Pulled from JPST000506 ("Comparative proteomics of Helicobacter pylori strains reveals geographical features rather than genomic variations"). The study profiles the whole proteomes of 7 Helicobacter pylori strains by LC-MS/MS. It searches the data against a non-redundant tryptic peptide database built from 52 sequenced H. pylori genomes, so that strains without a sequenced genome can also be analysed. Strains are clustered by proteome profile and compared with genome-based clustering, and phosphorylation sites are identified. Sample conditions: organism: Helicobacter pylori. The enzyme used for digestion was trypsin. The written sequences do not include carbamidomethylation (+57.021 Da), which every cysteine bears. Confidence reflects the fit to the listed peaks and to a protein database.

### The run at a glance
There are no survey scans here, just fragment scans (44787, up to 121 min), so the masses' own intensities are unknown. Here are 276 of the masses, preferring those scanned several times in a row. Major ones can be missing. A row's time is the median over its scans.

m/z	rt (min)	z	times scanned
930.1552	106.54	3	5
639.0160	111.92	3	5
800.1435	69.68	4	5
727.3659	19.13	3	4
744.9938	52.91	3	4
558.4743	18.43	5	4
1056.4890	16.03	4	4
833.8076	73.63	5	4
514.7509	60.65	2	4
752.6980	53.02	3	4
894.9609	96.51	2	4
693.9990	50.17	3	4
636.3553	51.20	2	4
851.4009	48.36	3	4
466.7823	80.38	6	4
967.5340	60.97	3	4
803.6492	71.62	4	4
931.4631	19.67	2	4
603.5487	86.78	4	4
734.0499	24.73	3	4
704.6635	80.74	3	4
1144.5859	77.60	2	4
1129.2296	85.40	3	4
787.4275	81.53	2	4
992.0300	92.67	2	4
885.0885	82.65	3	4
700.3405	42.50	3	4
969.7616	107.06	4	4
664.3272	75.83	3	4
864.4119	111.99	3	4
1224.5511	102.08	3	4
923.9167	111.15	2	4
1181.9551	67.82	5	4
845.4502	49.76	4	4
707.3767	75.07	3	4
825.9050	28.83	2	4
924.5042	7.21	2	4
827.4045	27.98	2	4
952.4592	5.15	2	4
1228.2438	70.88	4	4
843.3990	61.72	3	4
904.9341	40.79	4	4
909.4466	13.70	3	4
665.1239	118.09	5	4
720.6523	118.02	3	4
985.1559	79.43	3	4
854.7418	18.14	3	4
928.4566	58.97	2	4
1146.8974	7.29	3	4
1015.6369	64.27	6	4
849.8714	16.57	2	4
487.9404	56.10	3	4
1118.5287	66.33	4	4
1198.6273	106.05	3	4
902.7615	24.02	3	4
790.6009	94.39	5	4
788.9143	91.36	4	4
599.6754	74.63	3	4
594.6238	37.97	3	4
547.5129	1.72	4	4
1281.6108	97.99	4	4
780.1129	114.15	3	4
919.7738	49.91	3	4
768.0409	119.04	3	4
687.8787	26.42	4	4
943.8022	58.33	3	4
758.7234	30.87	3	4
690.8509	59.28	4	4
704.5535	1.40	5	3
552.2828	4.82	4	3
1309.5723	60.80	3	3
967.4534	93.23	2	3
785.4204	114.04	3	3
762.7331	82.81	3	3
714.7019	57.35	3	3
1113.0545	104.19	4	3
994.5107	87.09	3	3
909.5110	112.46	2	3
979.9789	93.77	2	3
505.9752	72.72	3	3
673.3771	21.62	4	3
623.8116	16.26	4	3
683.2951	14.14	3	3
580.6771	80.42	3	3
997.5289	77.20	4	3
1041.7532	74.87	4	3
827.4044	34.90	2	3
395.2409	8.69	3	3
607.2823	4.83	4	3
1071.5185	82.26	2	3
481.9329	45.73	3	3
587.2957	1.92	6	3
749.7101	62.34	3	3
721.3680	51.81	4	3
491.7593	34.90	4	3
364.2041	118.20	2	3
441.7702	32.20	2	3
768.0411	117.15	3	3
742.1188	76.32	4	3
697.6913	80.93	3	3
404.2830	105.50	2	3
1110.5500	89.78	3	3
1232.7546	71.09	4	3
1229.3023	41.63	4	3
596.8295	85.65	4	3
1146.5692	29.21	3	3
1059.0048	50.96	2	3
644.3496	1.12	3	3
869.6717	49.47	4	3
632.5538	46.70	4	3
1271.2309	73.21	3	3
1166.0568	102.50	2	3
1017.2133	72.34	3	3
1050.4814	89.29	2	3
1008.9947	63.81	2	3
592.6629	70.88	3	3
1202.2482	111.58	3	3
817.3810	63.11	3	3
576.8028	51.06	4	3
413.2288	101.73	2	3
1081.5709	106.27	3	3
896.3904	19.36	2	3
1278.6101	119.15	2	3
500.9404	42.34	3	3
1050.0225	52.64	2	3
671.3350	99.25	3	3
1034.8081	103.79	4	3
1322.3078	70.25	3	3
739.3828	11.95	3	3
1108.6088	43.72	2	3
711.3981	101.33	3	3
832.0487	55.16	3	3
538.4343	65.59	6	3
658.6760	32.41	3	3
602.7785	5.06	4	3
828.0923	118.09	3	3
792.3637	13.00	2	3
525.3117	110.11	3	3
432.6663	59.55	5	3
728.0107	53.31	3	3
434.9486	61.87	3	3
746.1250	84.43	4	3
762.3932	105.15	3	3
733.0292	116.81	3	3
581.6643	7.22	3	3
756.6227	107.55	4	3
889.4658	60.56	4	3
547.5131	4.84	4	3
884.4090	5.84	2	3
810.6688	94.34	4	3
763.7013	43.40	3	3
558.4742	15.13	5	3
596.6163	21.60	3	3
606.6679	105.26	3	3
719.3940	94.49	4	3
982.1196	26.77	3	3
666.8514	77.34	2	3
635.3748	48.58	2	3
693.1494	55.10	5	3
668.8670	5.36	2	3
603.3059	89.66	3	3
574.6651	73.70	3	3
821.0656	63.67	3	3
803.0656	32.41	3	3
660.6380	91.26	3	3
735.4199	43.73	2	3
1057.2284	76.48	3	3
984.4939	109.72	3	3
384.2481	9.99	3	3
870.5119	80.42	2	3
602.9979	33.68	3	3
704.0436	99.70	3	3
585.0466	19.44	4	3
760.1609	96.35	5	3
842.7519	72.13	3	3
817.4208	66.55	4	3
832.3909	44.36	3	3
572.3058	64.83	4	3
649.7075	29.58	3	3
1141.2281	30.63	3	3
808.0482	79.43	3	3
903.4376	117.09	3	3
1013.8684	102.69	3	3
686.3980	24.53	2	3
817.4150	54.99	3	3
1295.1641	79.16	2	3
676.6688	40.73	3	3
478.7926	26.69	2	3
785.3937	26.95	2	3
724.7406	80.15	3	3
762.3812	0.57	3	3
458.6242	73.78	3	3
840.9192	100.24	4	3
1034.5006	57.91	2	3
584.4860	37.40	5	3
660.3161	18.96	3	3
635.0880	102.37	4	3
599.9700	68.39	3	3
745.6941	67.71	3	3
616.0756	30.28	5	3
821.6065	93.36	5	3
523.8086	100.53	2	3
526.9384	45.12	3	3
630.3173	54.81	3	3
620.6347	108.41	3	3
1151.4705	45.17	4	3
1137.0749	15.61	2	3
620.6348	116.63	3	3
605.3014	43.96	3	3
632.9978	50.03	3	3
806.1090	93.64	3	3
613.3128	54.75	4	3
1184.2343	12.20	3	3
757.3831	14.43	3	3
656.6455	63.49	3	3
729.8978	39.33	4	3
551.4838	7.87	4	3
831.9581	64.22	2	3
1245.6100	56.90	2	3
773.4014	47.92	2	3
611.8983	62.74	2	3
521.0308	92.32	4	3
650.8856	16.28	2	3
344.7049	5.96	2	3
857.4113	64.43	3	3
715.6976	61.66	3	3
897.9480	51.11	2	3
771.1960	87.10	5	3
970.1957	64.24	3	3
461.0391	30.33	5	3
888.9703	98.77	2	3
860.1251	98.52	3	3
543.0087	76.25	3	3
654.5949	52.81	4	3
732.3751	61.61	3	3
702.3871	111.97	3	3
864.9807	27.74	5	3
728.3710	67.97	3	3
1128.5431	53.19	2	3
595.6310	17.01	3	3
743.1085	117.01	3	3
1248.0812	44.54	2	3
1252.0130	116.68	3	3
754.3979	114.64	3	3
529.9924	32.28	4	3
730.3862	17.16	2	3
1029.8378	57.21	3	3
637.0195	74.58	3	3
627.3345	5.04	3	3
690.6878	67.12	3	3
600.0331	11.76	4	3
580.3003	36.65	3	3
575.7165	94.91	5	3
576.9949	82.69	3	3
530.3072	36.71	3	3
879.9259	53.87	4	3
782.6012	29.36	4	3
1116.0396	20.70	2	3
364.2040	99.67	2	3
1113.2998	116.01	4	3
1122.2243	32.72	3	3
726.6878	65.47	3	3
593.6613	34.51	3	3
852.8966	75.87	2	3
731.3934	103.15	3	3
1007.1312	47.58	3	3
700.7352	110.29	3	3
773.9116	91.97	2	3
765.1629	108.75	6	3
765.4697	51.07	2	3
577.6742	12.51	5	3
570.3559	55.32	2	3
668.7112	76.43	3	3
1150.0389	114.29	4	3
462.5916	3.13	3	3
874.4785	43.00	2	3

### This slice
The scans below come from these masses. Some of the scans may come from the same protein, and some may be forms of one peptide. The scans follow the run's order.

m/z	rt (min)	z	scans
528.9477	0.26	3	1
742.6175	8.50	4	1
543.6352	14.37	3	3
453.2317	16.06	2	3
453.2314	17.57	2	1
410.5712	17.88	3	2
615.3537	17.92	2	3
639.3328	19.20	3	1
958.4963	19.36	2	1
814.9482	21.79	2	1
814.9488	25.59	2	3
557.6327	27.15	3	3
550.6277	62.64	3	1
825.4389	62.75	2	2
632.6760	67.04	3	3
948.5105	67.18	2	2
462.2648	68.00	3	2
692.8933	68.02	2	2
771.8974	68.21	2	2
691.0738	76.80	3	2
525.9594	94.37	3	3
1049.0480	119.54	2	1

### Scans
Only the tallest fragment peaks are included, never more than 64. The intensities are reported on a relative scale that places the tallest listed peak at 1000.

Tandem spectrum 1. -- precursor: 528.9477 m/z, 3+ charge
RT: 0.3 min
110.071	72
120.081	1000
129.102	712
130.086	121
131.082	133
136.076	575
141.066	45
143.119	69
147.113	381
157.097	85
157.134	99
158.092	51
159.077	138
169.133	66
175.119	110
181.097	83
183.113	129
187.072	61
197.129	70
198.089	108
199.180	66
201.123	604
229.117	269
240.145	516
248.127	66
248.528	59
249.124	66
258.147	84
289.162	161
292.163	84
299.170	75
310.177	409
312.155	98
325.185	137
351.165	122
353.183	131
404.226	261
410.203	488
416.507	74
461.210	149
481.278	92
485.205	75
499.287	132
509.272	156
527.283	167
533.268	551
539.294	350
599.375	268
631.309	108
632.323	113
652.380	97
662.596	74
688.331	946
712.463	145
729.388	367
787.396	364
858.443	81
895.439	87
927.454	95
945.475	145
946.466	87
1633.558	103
Peak identities:
| m/z | ion |
|---|---|
| 129.10 | y1-H2O |
| 130.09 | y1-NH3 |
| 136.08 | imm(Y) |
| 147.11 | y1 |
| 159.08 | a2 |
| 187.07 | b2 |
| 258.15 | SAV internal |
| 292.16 | y2-H2O |
| 299.17 | GALG internal |
| 310.18 | y2 |
| 353.18 | b4-H2O |
| 410.20 | b5-H2O |
| 485.21 | TGYY internal |
| 499.29 | a6 |
| 509.27 | b6-H2O |
| 527.28 | b6 |
| 631.31 | y5 |
| 688.33 | y6 |
| 787.40 | y7 |
| 858.44 | y8 |
| 927.45 | y9-H2O |
| 945.48 | y9 |
| 946.47 | y9 isotope |
Interpretation: EGALGVISAVGTGYYK - 0.99
Protein: Dihydroorotate dehydrogenase (pyrD_1, A0A0L0PIX6)

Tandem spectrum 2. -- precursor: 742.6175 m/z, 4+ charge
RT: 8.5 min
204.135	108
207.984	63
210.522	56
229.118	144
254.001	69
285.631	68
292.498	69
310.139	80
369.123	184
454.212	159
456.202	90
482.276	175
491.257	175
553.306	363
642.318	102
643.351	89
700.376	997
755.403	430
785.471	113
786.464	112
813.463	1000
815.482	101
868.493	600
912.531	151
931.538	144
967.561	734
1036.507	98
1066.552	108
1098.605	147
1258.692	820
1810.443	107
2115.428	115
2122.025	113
Peak identities:
| m/z | ion |
|---|---|
| 229.12 | VE internal |
| 454.21 | y3 |
| 482.28 | b4 |
| 553.31 | b5 |
| 643.35 | PDAFIV internal |
| 700.38 | b6 |
| 755.40 | b15++ |
| 785.47 | a7 |
| 786.46 | a7 isotope |
| 813.46 | b7 |
| 912.53 | b8 |
| 1098.61 | b10 |
Interpretation: RIPDAFIVEGPLSGGHQGFKYEDCFK - 0.90
Protein: Dihydroorotate dehydrogenase (pyrD_1, A0A0L0PIX6)

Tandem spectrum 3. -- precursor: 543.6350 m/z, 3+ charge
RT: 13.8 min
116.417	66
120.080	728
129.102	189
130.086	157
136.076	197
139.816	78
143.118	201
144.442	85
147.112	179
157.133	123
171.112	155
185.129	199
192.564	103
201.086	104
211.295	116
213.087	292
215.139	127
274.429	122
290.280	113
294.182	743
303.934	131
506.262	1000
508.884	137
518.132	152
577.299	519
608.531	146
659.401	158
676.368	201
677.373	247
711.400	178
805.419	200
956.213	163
Peak identities:
| m/z | ion |
|---|---|
| 120.08 | imm(F) |
| 129.10 | y1-H2O |
| 130.09 | y1-NH3 |
| 143.12 | VA-CO internal |
| 147.11 | y1 |
| 157.13 | a2 |
| 171.11 | VA internal |
| 185.13 | b2 |
| 201.09 | AE internal |
| 213.09 | PD internal |
| 294.18 | y2 |
| 506.26 | y4 |
| 577.30 | y5 |
| 676.37 | y6 |
| 711.40 | b8 |
| 805.42 | y7 |
Interpretation: IAAEGVVALEVAPDFK - 0.99
Protein: Elongation factor Ts (tsf, P55975)

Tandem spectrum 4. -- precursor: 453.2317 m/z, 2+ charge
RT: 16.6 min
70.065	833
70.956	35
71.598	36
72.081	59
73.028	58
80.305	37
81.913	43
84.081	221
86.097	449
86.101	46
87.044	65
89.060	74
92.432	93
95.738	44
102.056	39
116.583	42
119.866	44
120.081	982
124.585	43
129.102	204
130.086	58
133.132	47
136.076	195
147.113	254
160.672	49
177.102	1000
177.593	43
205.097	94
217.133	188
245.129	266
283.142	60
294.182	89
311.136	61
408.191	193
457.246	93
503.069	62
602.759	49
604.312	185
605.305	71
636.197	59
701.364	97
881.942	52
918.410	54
Peak identities:
| m/z | ion |
|---|---|
| 70.07 | imm(P) |
| 84.08 | imm(K-NH3) |
| 120.08 | imm(F) |
| 129.10 | y1-H2O |
| 130.09 | y1-NH3 |
| 136.08 | imm(Y) |
| 147.11 | y1 |
| 177.10 | a2 |
| 205.10 | b2 |
| 217.13 | FP-CO internal |
| 245.13 | FP internal |
| 283.14 | FY-CO internal |
| 294.18 | y2 |
| 311.14 | FY internal |
| 408.19 | PFY internal |
| 457.25 | y3 |
| 604.31 | y4 |
| 605.31 | y4 isotope |
| 701.36 | y5 |
Interpretation: GFPFYFK - 0.99
Protein: DUF1523 domain-containing protein (C2R72_00290, A0A2T6VYL2)

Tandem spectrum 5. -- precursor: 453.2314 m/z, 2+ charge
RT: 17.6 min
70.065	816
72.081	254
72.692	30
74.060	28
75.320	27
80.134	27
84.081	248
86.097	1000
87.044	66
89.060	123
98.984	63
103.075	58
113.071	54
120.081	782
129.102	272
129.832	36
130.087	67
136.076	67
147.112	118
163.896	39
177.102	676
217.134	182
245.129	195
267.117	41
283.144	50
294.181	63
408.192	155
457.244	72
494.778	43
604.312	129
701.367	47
Same precursor as scan 4. Shared peaks include that scan's y1, y2, y3, y4 and y5.
Peak identities:
| m/z | ion |
|---|---|
| 70.07 | imm(P) |
| 84.08 | imm(K-NH3) |
| 120.08 | imm(F) |
| 129.10 | y1-H2O |
| 130.09 | y1-NH3 |
| 136.08 | imm(Y) |
| 147.11 | y1 |
| 177.10 | a2 |
| 217.13 | FP-CO internal |
| 245.13 | FP internal |
| 294.18 | y2 |
| 408.19 | PFY internal |
| 457.24 | y3 |
| 604.31 | y4 |
| 701.37 | y5 |
Interpretation: GFPFYFK - 0.95
Protein: DUF1523 domain-containing protein (C2R72_00290, A0A2T6VYL2)

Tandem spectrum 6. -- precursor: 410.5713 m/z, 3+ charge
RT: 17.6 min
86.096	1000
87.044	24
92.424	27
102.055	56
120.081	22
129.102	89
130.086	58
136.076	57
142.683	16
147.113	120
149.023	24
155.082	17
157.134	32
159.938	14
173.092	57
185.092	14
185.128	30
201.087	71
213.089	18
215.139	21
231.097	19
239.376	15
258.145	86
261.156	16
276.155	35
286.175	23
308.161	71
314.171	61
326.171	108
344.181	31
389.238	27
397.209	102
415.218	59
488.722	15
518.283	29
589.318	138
Peak identities:
| m/z | ion |
|---|---|
| 86.10 | imm(L/I) |
| 102.06 | a1 |
| 129.10 | y1-H2O |
| 130.09 | y1-NH3 |
| 147.11 | y1 |
| 157.13 | LA-CO internal |
| 173.09 | AE-CO internal |
| 185.13 | LA internal |
| 201.09 | AE internal |
| 213.09 | b2-H2O |
| 215.14 | TL internal |
| 231.10 | b2 |
| 258.15 | y2-H2O |
| 276.16 | y2 |
| 286.18 | TLA internal |
| 314.17 | IAE internal |
| 326.17 | b3-H2O |
| 344.18 | b3 |
| 389.24 | y3 |
| 397.21 | b4-H2O |
| 415.22 | b4 |
| 518.28 | y4 |
| 589.32 | y5 |
Interpretation: ETLALIAEIEK - 0.99
Protein: Elongation factor Ts (tsf, P55975)

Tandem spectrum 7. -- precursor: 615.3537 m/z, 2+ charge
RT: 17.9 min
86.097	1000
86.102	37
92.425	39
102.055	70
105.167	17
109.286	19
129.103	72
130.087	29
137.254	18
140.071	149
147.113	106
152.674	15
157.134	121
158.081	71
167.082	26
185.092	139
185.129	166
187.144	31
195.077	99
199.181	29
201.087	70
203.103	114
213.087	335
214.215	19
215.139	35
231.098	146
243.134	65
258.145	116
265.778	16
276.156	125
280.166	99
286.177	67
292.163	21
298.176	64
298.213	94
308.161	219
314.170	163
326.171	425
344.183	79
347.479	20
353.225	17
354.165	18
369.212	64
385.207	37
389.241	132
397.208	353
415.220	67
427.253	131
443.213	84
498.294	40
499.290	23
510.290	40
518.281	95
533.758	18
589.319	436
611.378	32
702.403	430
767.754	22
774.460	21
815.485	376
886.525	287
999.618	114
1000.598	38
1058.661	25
Same neutral mass as scan 6, in a different charge state and at about the same time. Recurring here: that scan's b2, b3, b4, y1, y2, y3, y4 and y5.
Peak identities:
| m/z | ion |
|---|---|
| 86.10 | imm(L/I) |
| 102.06 | a1 |
| 129.10 | y1-H2O |
| 130.09 | y1-NH3 |
| 147.11 | y1 |
| 157.13 | LA-CO internal |
| 185.13 | LA internal |
| 187.14 | TL-CO internal |
| 201.09 | AE internal |
| 203.10 | a2 |
| 213.09 | b2-H2O |
| 215.14 | TL internal |
| 231.10 | b2 |
| 243.13 | EI internal |
| 258.15 | y2-H2O |
| 276.16 | y2 |
| 286.18 | TLA internal |
| 298.21 | LAL internal |
| 314.17 | IAE internal |
| 326.17 | b3-H2O |
| 344.18 | b3 |
| 389.24 | y3 |
| 397.21 | b4-H2O |
| 415.22 | b4 |
| 427.25 | LIAE internal |
| 443.21 | AEIE internal |
| 510.29 | b5-H2O |
| 518.28 | y4 |
| 589.32 | y5 |
| 702.40 | y6 |
| 815.49 | y7 |
| 886.53 | y8 |
| 999.62 | y9 |
Interpretation: ETLALIAEIEK - 0.99
Protein: Elongation factor Ts (tsf, P55975)

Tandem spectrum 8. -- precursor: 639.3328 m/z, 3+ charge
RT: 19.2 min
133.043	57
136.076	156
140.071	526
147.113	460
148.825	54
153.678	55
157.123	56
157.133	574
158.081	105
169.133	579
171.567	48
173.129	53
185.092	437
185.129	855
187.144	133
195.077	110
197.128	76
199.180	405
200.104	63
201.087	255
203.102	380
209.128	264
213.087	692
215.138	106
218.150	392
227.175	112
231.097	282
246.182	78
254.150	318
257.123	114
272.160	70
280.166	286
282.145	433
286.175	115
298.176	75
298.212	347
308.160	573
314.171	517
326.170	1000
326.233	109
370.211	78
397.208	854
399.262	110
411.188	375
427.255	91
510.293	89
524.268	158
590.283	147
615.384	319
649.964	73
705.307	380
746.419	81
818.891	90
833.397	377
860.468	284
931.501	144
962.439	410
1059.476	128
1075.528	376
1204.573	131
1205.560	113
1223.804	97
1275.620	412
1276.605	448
Relative to scan 7, this peptide measures about 686.28 Da heavier. Shared peaks include that scan's b2 and y1. Shifted by that mass: that scan's y2 to 962.44 (y8 here), y3 to 1075.53 (y9 here), y4 to 1204.57 (y10 here), y5 to 1275.62 (y11 here).
Peak identities:
| m/z | ion |
|---|---|
| 147.11 | y1 |
| 203.10 | a2 |
| 213.09 | b2-H2O |
| 218.15 | y2 |
| 231.10 | b2 |
| 286.18 | TLA internal |
| 298.21 | LAL internal |
| 314.17 | IAE internal |
| 326.17 | b3-H2O |
| 397.21 | b4-H2O |
| 399.26 | TLAL internal |
| 427.26 | LIAE internal |
| 510.29 | b5-H2O |
| 590.28 | y5 |
| 705.31 | y6 |
| 833.40 | y7 |
| 962.44 | y8 |
| 1075.53 | y9 |
| 1204.57 | y10 |
| 1205.56 | y10 isotope |
| 1275.62 | y11 |
| 1276.61 | y11 isotope |
Interpretation: ETLALIAEIEKDNEEAK - 0.99
Protein: Elongation factor Ts (tsf, P55975)

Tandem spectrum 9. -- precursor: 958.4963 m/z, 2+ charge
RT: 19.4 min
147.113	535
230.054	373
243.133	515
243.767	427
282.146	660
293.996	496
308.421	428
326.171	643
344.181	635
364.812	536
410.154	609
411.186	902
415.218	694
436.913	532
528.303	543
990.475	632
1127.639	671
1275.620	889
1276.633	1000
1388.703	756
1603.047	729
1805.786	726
Relative to scan 7, this peptide measures about 686.29 Da heavier. Recurring here: that scan's b3, b4 and y1. Shifted by that mass: that scan's y5 to 1275.62 (y11 here), y6 to 1388.70 (y12 here).
Peak identities:
| m/z | ion |
|---|---|
| 147.11 | y1 |
| 326.17 | b3-H2O |
| 344.18 | b3 |
| 415.22 | b4 |
| 528.30 | b5 |
| 1275.62 | y11 |
| 1276.63 | y11 isotope |
| 1388.70 | y12 |
Interpretation: ETLALIAEIEKDNEEAK - 0.90
Protein: Elongation factor Ts (tsf, P55975)

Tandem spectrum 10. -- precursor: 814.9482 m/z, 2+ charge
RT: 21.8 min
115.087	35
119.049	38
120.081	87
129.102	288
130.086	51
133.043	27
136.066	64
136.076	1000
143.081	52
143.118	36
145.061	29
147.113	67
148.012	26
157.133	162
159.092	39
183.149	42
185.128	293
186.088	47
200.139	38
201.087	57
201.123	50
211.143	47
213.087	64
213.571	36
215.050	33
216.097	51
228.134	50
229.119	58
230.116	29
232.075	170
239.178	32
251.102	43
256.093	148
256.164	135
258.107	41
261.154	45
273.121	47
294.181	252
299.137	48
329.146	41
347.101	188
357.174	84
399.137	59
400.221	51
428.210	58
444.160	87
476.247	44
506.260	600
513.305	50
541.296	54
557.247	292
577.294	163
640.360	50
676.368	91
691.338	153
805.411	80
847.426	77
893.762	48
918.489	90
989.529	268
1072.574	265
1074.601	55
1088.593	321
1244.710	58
Same neutral mass as scan 3, in a different charge state, but 8 min later. Shared peaks include that scan's b2, y1, y2, y4, y5, y6 and y7.
Peak identities:
| m/z | ion |
|---|---|
| 120.08 | imm(F) |
| 129.10 | y1-H2O |
| 130.09 | y1-NH3 |
| 147.11 | y1 |
| 157.13 | a2 |
| 185.13 | b2 |
| 256.16 | b3 |
| 258.11 | AEG internal |
| 294.18 | y2 |
| 329.15 | AAEG internal |
| 357.17 | AEGV internal |
| 506.26 | y4 |
| 513.31 | a6 |
| 541.30 | b6 |
| 577.29 | y5 |
| 640.36 | b7 |
| 676.37 | y6 |
| 805.41 | y7 |
| 918.49 | y8 |
| 989.53 | y9 |
| 1088.59 | y10 |
| 1244.71 | y12 |
Interpretation: IAAEGVVALEVAPDFK - 0.99
Protein: Elongation factor Ts (tsf, P55975)

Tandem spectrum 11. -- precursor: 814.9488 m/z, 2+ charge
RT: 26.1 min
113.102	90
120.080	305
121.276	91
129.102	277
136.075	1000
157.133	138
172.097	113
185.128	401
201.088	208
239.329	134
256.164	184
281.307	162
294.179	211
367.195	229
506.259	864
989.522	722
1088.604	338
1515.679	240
The same neutral mass as scan 3, at another charge, but 12 min later. The peaks in common include scan 3's b2, y2 and y4.
Peak identities:
| m/z | ion |
|---|---|
| 120.08 | imm(F) |
| 129.10 | y1-H2O |
| 157.13 | a2 |
| 185.13 | b2 |
| 201.09 | AE internal |
| 256.16 | b3 |
| 294.18 | y2 |
| 367.20 | b4-H2O |
| 506.26 | y4 |
| 989.52 | y9 |
| 1088.60 | y10 |
Interpretation: IAAEGVVALEVAPDFK - 0.90
Protein: Elongation factor Ts (tsf, P55975)

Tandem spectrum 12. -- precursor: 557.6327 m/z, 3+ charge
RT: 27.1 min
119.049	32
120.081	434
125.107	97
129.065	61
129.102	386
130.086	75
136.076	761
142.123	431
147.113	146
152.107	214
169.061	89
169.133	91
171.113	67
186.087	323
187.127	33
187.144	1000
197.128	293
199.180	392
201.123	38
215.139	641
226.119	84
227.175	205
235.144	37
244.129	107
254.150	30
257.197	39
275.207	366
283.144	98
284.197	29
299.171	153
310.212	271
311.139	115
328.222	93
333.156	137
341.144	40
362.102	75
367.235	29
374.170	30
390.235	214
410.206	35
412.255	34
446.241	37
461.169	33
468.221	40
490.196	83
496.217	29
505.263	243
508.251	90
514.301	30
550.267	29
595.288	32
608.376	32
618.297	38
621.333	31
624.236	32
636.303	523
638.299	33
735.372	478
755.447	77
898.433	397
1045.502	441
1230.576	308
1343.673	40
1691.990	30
Peak identities:
| m/z | ion |
|---|---|
| 120.08 | imm(F) |
| 129.10 | y1-H2O |
| 130.09 | y1-NH3 |
| 136.08 | imm(Y) |
| 147.11 | y1 |
| 171.11 | LG internal |
| 186.09 | GQ internal |
| 187.14 | a2 |
| 197.13 | b2-H2O |
| 199.18 | LL-CO internal |
| 215.14 | b2 |
| 227.18 | LL internal |
| 244.13 | y4-H2O++ |
| 257.20 | y2-H2O |
| 275.21 | y2 |
| 283.14 | FY-CO internal |
| 284.20 | LLG internal |
| 299.17 | LGQ internal |
| 310.21 | b3-H2O |
| 311.14 | FY internal |
| 328.22 | b3 |
| 333.16 | GQF internal |
| 362.10 | MDD internal |
| 390.24 | y3 |
| 410.21 | FYV internal |
| 412.26 | LLGQ internal |
| 446.24 | LGQF internal |
| 461.17 | VMDD internal |
| 490.20 | MDDK internal |
| 496.22 | GQFY internal |
| 505.26 | y4 |
| 608.38 | b6-H2O |
| 618.30 | y5-H2O |
| 636.30 | y5 |
| 735.37 | y6 |
| 755.45 | b7-H2O |
| 898.43 | y7 |
| 1045.50 | y8 |
| 1230.58 | y10 |
| 1343.67 | y11 |
Interpretation: LTLLGQFYVMDDKK - 0.99
Protein: Elongation factor Ts (tsf, P55975)

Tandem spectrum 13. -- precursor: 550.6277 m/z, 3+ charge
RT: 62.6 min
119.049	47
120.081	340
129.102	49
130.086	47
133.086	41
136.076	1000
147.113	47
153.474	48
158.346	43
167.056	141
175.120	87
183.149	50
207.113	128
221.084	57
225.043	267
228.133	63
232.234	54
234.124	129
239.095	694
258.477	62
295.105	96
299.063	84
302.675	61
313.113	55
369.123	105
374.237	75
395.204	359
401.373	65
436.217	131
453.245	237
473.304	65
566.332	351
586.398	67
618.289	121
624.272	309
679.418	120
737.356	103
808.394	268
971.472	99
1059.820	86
Peak identities:
| m/z | ion |
|---|---|
| 136.08 | imm(Y) |
| 175.12 | y1 |
| 183.15 | a2 |
| 228.13 | NI internal |
| 395.20 | y3 |
| 436.22 | b5-NH3 |
| 453.25 | b5 |
| 566.33 | b6 |
| 624.27 | y5 |
| 679.42 | b7 |
| 737.36 | y6 |
| 808.39 | y7 |
| 971.47 | y8 |
Interpretation: PLGANILYAINDYGR - 0.99
Protein: Dihydroorotate dehydrogenase (pyrD_1, A0A0L0PIX6)

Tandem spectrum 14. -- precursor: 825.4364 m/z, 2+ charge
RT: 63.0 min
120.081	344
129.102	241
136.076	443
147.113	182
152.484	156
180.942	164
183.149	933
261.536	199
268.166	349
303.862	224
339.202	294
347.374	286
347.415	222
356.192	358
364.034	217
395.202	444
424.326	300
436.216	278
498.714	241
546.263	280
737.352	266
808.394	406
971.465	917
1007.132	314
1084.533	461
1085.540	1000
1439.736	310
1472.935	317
The same neutral mass as scan 13, in a different charge state and at about the same time. The peaks in common include scan 13's y3, y6, y7 and y8.
Peak identities:
| m/z | ion |
|---|---|
| 136.08 | imm(Y) |
| 183.15 | a2 |
| 268.17 | b3 |
| 339.20 | b4 |
| 356.19 | LGAN internal |
| 395.20 | y3 |
| 436.22 | b5-NH3 |
| 737.35 | y6 |
| 808.39 | y7 |
| 971.47 | y8 |
| 1084.53 | y9 |
| 1439.74 | y13 |
Interpretation: PLGANILYAINDYGR - 0.99
Protein: Dihydroorotate dehydrogenase (pyrD_1, A0A0L0PIX6)

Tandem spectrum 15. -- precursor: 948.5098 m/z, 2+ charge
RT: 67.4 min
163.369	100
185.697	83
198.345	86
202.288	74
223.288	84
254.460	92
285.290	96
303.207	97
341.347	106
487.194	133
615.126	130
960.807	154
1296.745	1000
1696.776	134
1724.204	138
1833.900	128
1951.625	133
Peak identities:
| m/z | ion |
|---|---|
| 303.21 | y2 |
| 487.19 | b4 |
| 1296.75 | y12 |
Interpretation: EWGNIPIIAAGGIWDRK - 0.60; else other - 0.40
Protein: Dihydroorotate dehydrogenase (pyrD_1, A0A0L0PIX6), if the peptide is right

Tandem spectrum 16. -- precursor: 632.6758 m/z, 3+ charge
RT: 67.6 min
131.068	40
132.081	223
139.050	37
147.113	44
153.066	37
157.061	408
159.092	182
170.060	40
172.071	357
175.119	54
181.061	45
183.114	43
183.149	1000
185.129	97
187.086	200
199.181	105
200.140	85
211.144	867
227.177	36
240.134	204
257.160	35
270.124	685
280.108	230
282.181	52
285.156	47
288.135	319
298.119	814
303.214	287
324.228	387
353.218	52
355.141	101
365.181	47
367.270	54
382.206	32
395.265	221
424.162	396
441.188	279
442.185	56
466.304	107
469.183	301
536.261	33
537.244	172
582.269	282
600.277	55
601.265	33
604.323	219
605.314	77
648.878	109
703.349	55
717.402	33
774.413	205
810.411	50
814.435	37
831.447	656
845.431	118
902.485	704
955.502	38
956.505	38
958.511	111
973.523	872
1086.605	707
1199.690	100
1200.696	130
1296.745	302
Peak identities:
| m/z | ion |
|---|---|
| 147.11 | y1 |
| 159.09 | imm(W) |
| 172.07 | GN internal |
| 183.15 | IP-CO internal |
| 185.13 | IA internal |
| 199.18 | II-CO internal |
| 211.14 | IP internal |
| 227.18 | II internal |
| 285.16 | GNI internal |
| 288.14 | a2 |
| 298.12 | b2-H2O |
| 303.21 | y2 |
| 324.23 | IPI internal |
| 355.14 | b3-H2O |
| 382.21 | GNIP internal |
| 395.27 | PIIA internal |
| 466.30 | PIIAA internal |
| 469.18 | b4-H2O |
| 582.27 | b5-H2O |
| 600.28 | b5 |
| 604.32 | y4 |
| 648.88 | y12++ |
| 717.40 | y5 |
| 810.41 | b7 |
| 831.45 | y7 |
| 902.49 | y8 |
| 955.50 | y9-H2O |
| 956.51 | y9-H2O isotope |
| 973.52 | y9 |
| 1086.61 | y10 |
| 1199.69 | y11 |
| 1200.70 | y11 isotope |
| 1296.75 | y12 |
Interpretation: EWGNIPIIAAGGIWDRK - 0.99
Protein: Dihydroorotate dehydrogenase (pyrD_1, A0A0L0PIX6)

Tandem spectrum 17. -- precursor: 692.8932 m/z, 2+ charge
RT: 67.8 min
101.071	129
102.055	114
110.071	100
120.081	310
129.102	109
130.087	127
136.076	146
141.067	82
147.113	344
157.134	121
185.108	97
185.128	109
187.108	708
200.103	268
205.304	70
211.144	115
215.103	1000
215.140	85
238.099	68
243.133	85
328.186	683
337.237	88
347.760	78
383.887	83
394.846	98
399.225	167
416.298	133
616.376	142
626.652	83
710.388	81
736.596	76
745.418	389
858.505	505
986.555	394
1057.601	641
Peak identities:
| m/z | ion |
|---|---|
| 101.07 | imm(Q) |
| 102.06 | imm(E) |
| 129.10 | y1-H2O |
| 130.09 | y1-NH3 |
| 147.11 | y1 |
| 157.13 | LA-CO internal |
| 185.13 | LA internal |
| 187.11 | a2 |
| 200.10 | AQ internal |
| 215.10 | b2 |
| 215.14 | LE-CO internal |
| 243.13 | LE internal |
| 328.19 | b3 |
| 399.23 | b4 |
| 416.30 | y3 |
| 616.38 | y5 |
| 745.42 | y6 |
| 858.51 | y7 |
| 986.56 | y8 |
| 1057.60 | y9 |
Interpretation: DVLAQLEAELRK - 0.99
Protein: Uncharacterized protein (HG562_03020, A0AAE7P7T9)

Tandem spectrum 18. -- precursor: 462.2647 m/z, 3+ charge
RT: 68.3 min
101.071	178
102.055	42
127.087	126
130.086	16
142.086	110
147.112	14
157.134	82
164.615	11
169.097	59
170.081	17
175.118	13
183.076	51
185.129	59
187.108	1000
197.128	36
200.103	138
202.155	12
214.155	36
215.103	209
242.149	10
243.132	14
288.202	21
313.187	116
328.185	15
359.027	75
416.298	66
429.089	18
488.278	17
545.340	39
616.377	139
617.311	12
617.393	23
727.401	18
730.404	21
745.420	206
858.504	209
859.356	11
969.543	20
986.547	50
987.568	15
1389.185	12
The same neutral mass as scan 17, in a different charge state and at about the same time. Recurring here: scan 17's b2, b3, y1, y3, y5, y6 and y7.
Peak identities:
| m/z | ion |
|---|---|
| 101.07 | imm(Q) |
| 102.06 | imm(E) |
| 130.09 | y1-NH3 |
| 147.11 | y1 |
| 157.13 | LA-CO internal |
| 185.13 | LA internal |
| 187.11 | a2 |
| 200.10 | AQ internal |
| 214.16 | QL-CO internal |
| 215.10 | b2 |
| 242.15 | QL internal |
| 243.13 | LE internal |
| 313.19 | LAQ internal |
| 328.19 | b3 |
| 416.30 | y3 |
| 545.34 | y4 |
| 616.38 | y5 |
| 745.42 | y6 |
| 858.50 | y7 |
| 969.54 | y8-NH3 |
Interpretation: DVLAQLEAELRK - 0.99
Protein: Uncharacterized protein (HG562_03020, A0AAE7P7T9)

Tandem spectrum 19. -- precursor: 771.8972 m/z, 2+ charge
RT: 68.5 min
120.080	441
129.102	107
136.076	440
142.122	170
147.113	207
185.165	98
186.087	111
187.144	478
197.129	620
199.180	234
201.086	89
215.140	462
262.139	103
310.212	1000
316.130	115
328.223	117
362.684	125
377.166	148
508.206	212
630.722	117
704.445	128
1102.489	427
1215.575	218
Compared with scan 12, this peptide measures about 128.10 Da lighter. The peaks in common include scan 12's b2, b3 and y1. Shifted by that mass: that scan's y3 to 262.14 (y2 here), y4 to 377.17 (y3 here), y5 to 508.21 (y4 here), y10 to 1102.49 (y9 here), y11 to 1215.58 (y10 here).
Peak identities:
| m/z | ion |
|---|---|
| 120.08 | imm(F) |
| 129.10 | y1-H2O |
| 136.08 | imm(Y) |
| 147.11 | y1 |
| 186.09 | GQ internal |
| 187.14 | a2 |
| 197.13 | b2-H2O |
| 215.14 | b2 |
| 262.14 | y2 |
| 310.21 | b3-H2O |
| 328.22 | b3 |
| 377.17 | y3 |
| 508.21 | y4 |
| 1102.49 | y9 |
| 1215.58 | y10 |
Interpretation: LTLLGQFYVMDDK - 0.99
Protein: Elongation factor Ts (tsf, P55975)

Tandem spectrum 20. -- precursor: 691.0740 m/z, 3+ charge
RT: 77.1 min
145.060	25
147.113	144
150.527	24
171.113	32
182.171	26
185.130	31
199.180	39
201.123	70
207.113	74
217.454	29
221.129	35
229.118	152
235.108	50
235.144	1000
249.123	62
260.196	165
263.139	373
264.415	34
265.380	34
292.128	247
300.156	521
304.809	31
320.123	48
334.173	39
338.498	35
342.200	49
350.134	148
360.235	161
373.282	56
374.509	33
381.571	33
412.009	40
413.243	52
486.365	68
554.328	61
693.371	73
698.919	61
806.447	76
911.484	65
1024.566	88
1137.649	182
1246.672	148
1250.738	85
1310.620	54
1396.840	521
Peak identities:
| m/z | ion |
|---|---|
| 147.11 | y1 |
| 201.12 | DL-CO internal |
| 207.11 | YA-CO internal |
| 229.12 | DL internal |
| 235.11 | YA internal |
| 235.14 | a2 |
| 260.20 | y2 |
| 263.14 | b2 |
| 300.16 | ADL internal |
| 334.17 | b3 |
| 342.20 | DLL internal |
| 350.13 | YAD internal |
| 373.28 | y3 |
| 413.24 | ADLL internal |
| 486.37 | y4 |
| 554.33 | PTLNK internal |
| 698.92 | y12++ |
| 1396.84 | y12 |
Interpretation: VYADLLPTLNKEDILLIK - 0.90
Protein: a variant or close relative of Dihydroorotate dehydrogenase (pyrD_1, A0A0L0PIX6)

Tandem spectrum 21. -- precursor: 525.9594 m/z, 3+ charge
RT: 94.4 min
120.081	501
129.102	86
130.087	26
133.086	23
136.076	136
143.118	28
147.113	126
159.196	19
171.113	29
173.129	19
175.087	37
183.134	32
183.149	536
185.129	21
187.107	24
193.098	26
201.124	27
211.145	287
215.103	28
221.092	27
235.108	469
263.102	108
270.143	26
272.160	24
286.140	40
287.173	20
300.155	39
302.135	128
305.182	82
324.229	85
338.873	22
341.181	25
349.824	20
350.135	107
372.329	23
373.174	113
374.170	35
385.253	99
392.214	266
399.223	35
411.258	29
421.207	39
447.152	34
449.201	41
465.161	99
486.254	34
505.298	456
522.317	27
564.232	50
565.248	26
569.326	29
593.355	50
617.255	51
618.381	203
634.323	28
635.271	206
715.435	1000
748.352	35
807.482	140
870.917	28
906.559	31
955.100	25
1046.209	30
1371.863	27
Peak identities:
| m/z | ion |
|---|---|
| 120.08 | imm(F) |
| 129.10 | y1-H2O |
| 130.09 | y1-NH3 |
| 143.12 | VA-CO internal |
| 147.11 | y1 |
| 171.11 | VA internal |
| 183.15 | IP-CO internal |
| 185.13 | AL internal |
| 187.11 | DV-CO internal |
| 201.12 | y2-NH3 |
| 211.15 | IP internal |
| 215.10 | DV internal |
| 235.11 | a2 |
| 263.10 | b2 |
| 286.14 | DVA internal |
| 287.17 | y3-H2O |
| 302.14 | SDV internal |
| 305.18 | y3 |
| 324.23 | LIP internal |
| 350.14 | b3 |
| 373.17 | SDVA internal |
| 374.17 | SDVA internal isotope |
| 392.21 | y4 |
| 399.22 | DVAL internal |
| 411.26 | PIIS internal |
| 447.15 | b4-H2O |
| 449.20 | FSDV internal |
| 465.16 | b4 |
| 505.30 | y5 |
| 564.23 | b5 |
| 569.33 | PIISSA internal |
| 617.26 | b6-H2O |
| 618.38 | y6 |
| 635.27 | b6 |
| 715.44 | y7 |
| 748.35 | b7 |
Interpretation: DFSDVALIPIISSAK - 0.99
Protein: Dihydroorotate dehydrogenase (pyrD_1, A0A0L0PIX6)

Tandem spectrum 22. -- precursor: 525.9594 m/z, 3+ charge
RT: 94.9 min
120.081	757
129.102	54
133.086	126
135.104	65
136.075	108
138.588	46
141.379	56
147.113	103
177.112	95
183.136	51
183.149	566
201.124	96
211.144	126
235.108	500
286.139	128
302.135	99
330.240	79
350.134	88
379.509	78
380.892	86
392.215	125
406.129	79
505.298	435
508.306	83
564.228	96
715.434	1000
Same precursor as scan 21. Recurring here: that scan's b3, b5, y1, y4, y5 and y7.
Peak identities:
| m/z | ion |
|---|---|
| 120.08 | imm(F) |
| 129.10 | y1-H2O |
| 147.11 | y1 |
| 183.15 | IP-CO internal |
| 201.12 | y2-NH3 |
| 211.14 | IP internal |
| 235.11 | a2 |
| 286.14 | DVA internal |
| 302.14 | SDV internal |
| 350.13 | b3 |
| 392.22 | y4 |
| 505.30 | y5 |
| 564.23 | b5 |
| 715.43 | y7 |
Interpretation: DFSDVALIPIISSAK - 0.90
Protein: Dihydroorotate dehydrogenase (pyrD_1, A0A0L0PIX6)

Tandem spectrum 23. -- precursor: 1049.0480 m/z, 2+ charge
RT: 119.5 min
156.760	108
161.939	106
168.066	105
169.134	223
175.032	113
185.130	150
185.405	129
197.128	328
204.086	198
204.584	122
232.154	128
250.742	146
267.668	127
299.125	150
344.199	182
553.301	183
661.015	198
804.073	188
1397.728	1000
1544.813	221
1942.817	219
Peak identities:
| m/z | ion |
|---|---|
| 185.13 | b2 |
| 344.20 | PVF internal |
| 553.30 | b6 |
| 1397.73 | y13 |
| 1544.81 | y14 |
Interpretation: ALGDPVFPQDALDAALQIDK - 0.60; else other - 0.40
Protein: Uncharacterized protein (HG562_03020, A0AAE7P7T9), if the peptide is right

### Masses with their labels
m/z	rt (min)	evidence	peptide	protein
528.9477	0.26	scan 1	EGALGVISAVGTGYYK	Dihydroorotate dehydrogenase (A0A0L0PIX6)
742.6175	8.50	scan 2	RIPDAFIVEGPLSGGHQGFKYEDCFK	Dihydroorotate dehydrogenase (A0A0L0PIX6)
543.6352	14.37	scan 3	IAAEGVVALEVAPDFK	tsf
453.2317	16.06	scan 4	GFPFYFK	DUF1523 domain-containing protein (A0A2T6VYL2)
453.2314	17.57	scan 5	GFPFYFK	DUF1523 domain-containing protein (A0A2T6VYL2)
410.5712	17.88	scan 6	ETLALIAEIEK	tsf
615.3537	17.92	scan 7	ETLALIAEIEK	tsf
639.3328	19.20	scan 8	ETLALIAEIEKDNEEAK	tsf
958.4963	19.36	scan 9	ETLALIAEIEKDNEEAK	tsf
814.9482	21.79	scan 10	IAAEGVVALEVAPDFK	tsf
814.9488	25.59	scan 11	IAAEGVVALEVAPDFK	tsf
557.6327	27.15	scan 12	LTLLGQFYVMDDKK	tsf
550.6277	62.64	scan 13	PLGANILYAINDYGR	Dihydroorotate dehydrogenase (A0A0L0PIX6)
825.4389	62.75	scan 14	PLGANILYAINDYGR	Dihydroorotate dehydrogenase (A0A0L0PIX6)
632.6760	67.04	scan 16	EWGNIPIIAAGGIWDRK	Dihydroorotate dehydrogenase (A0A0L0PIX6)
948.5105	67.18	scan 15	EWGNIPIIAAGGIWDRK (uncertain)	Dihydroorotate dehydrogenase (A0A0L0PIX6), if the peptide is right
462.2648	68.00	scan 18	DVLAQLEAELRK	Uncharacterized protein (A0AAE7P7T9)
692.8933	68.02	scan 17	DVLAQLEAELRK	Uncharacterized protein (A0AAE7P7T9)
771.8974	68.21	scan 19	LTLLGQFYVMDDK	tsf
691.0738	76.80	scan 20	VYADLLPTLNKEDILLIK	a variant or close relative of Dihydroorotate dehydrogenase (A0A0L0PIX6)
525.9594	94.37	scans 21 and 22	DFSDVALIPIISSAK	Dihydroorotate dehydrogenase (A0A0L0PIX6)
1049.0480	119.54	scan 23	ALGDPVFPQDALDAALQIDK (uncertain)	Uncharacterized protein (A0AAE7P7T9), if the peptide is right

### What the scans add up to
- Scans 1, 2, 13, 14, 16, 20, 21 and 22: 6 peptides of Dihydroorotate dehydrogenase (pyrD_1, A0A0L0PIX6) or of its close relatives. Scan 15 may belong here too.
- Scans 3, 6, 7, 8, 9, 10, 11, 12 and 19: 5 peptides of Elongation factor Ts (tsf, P55975). These scans cover residues 56-71, 213-229 and 295-308 of its 355 residues.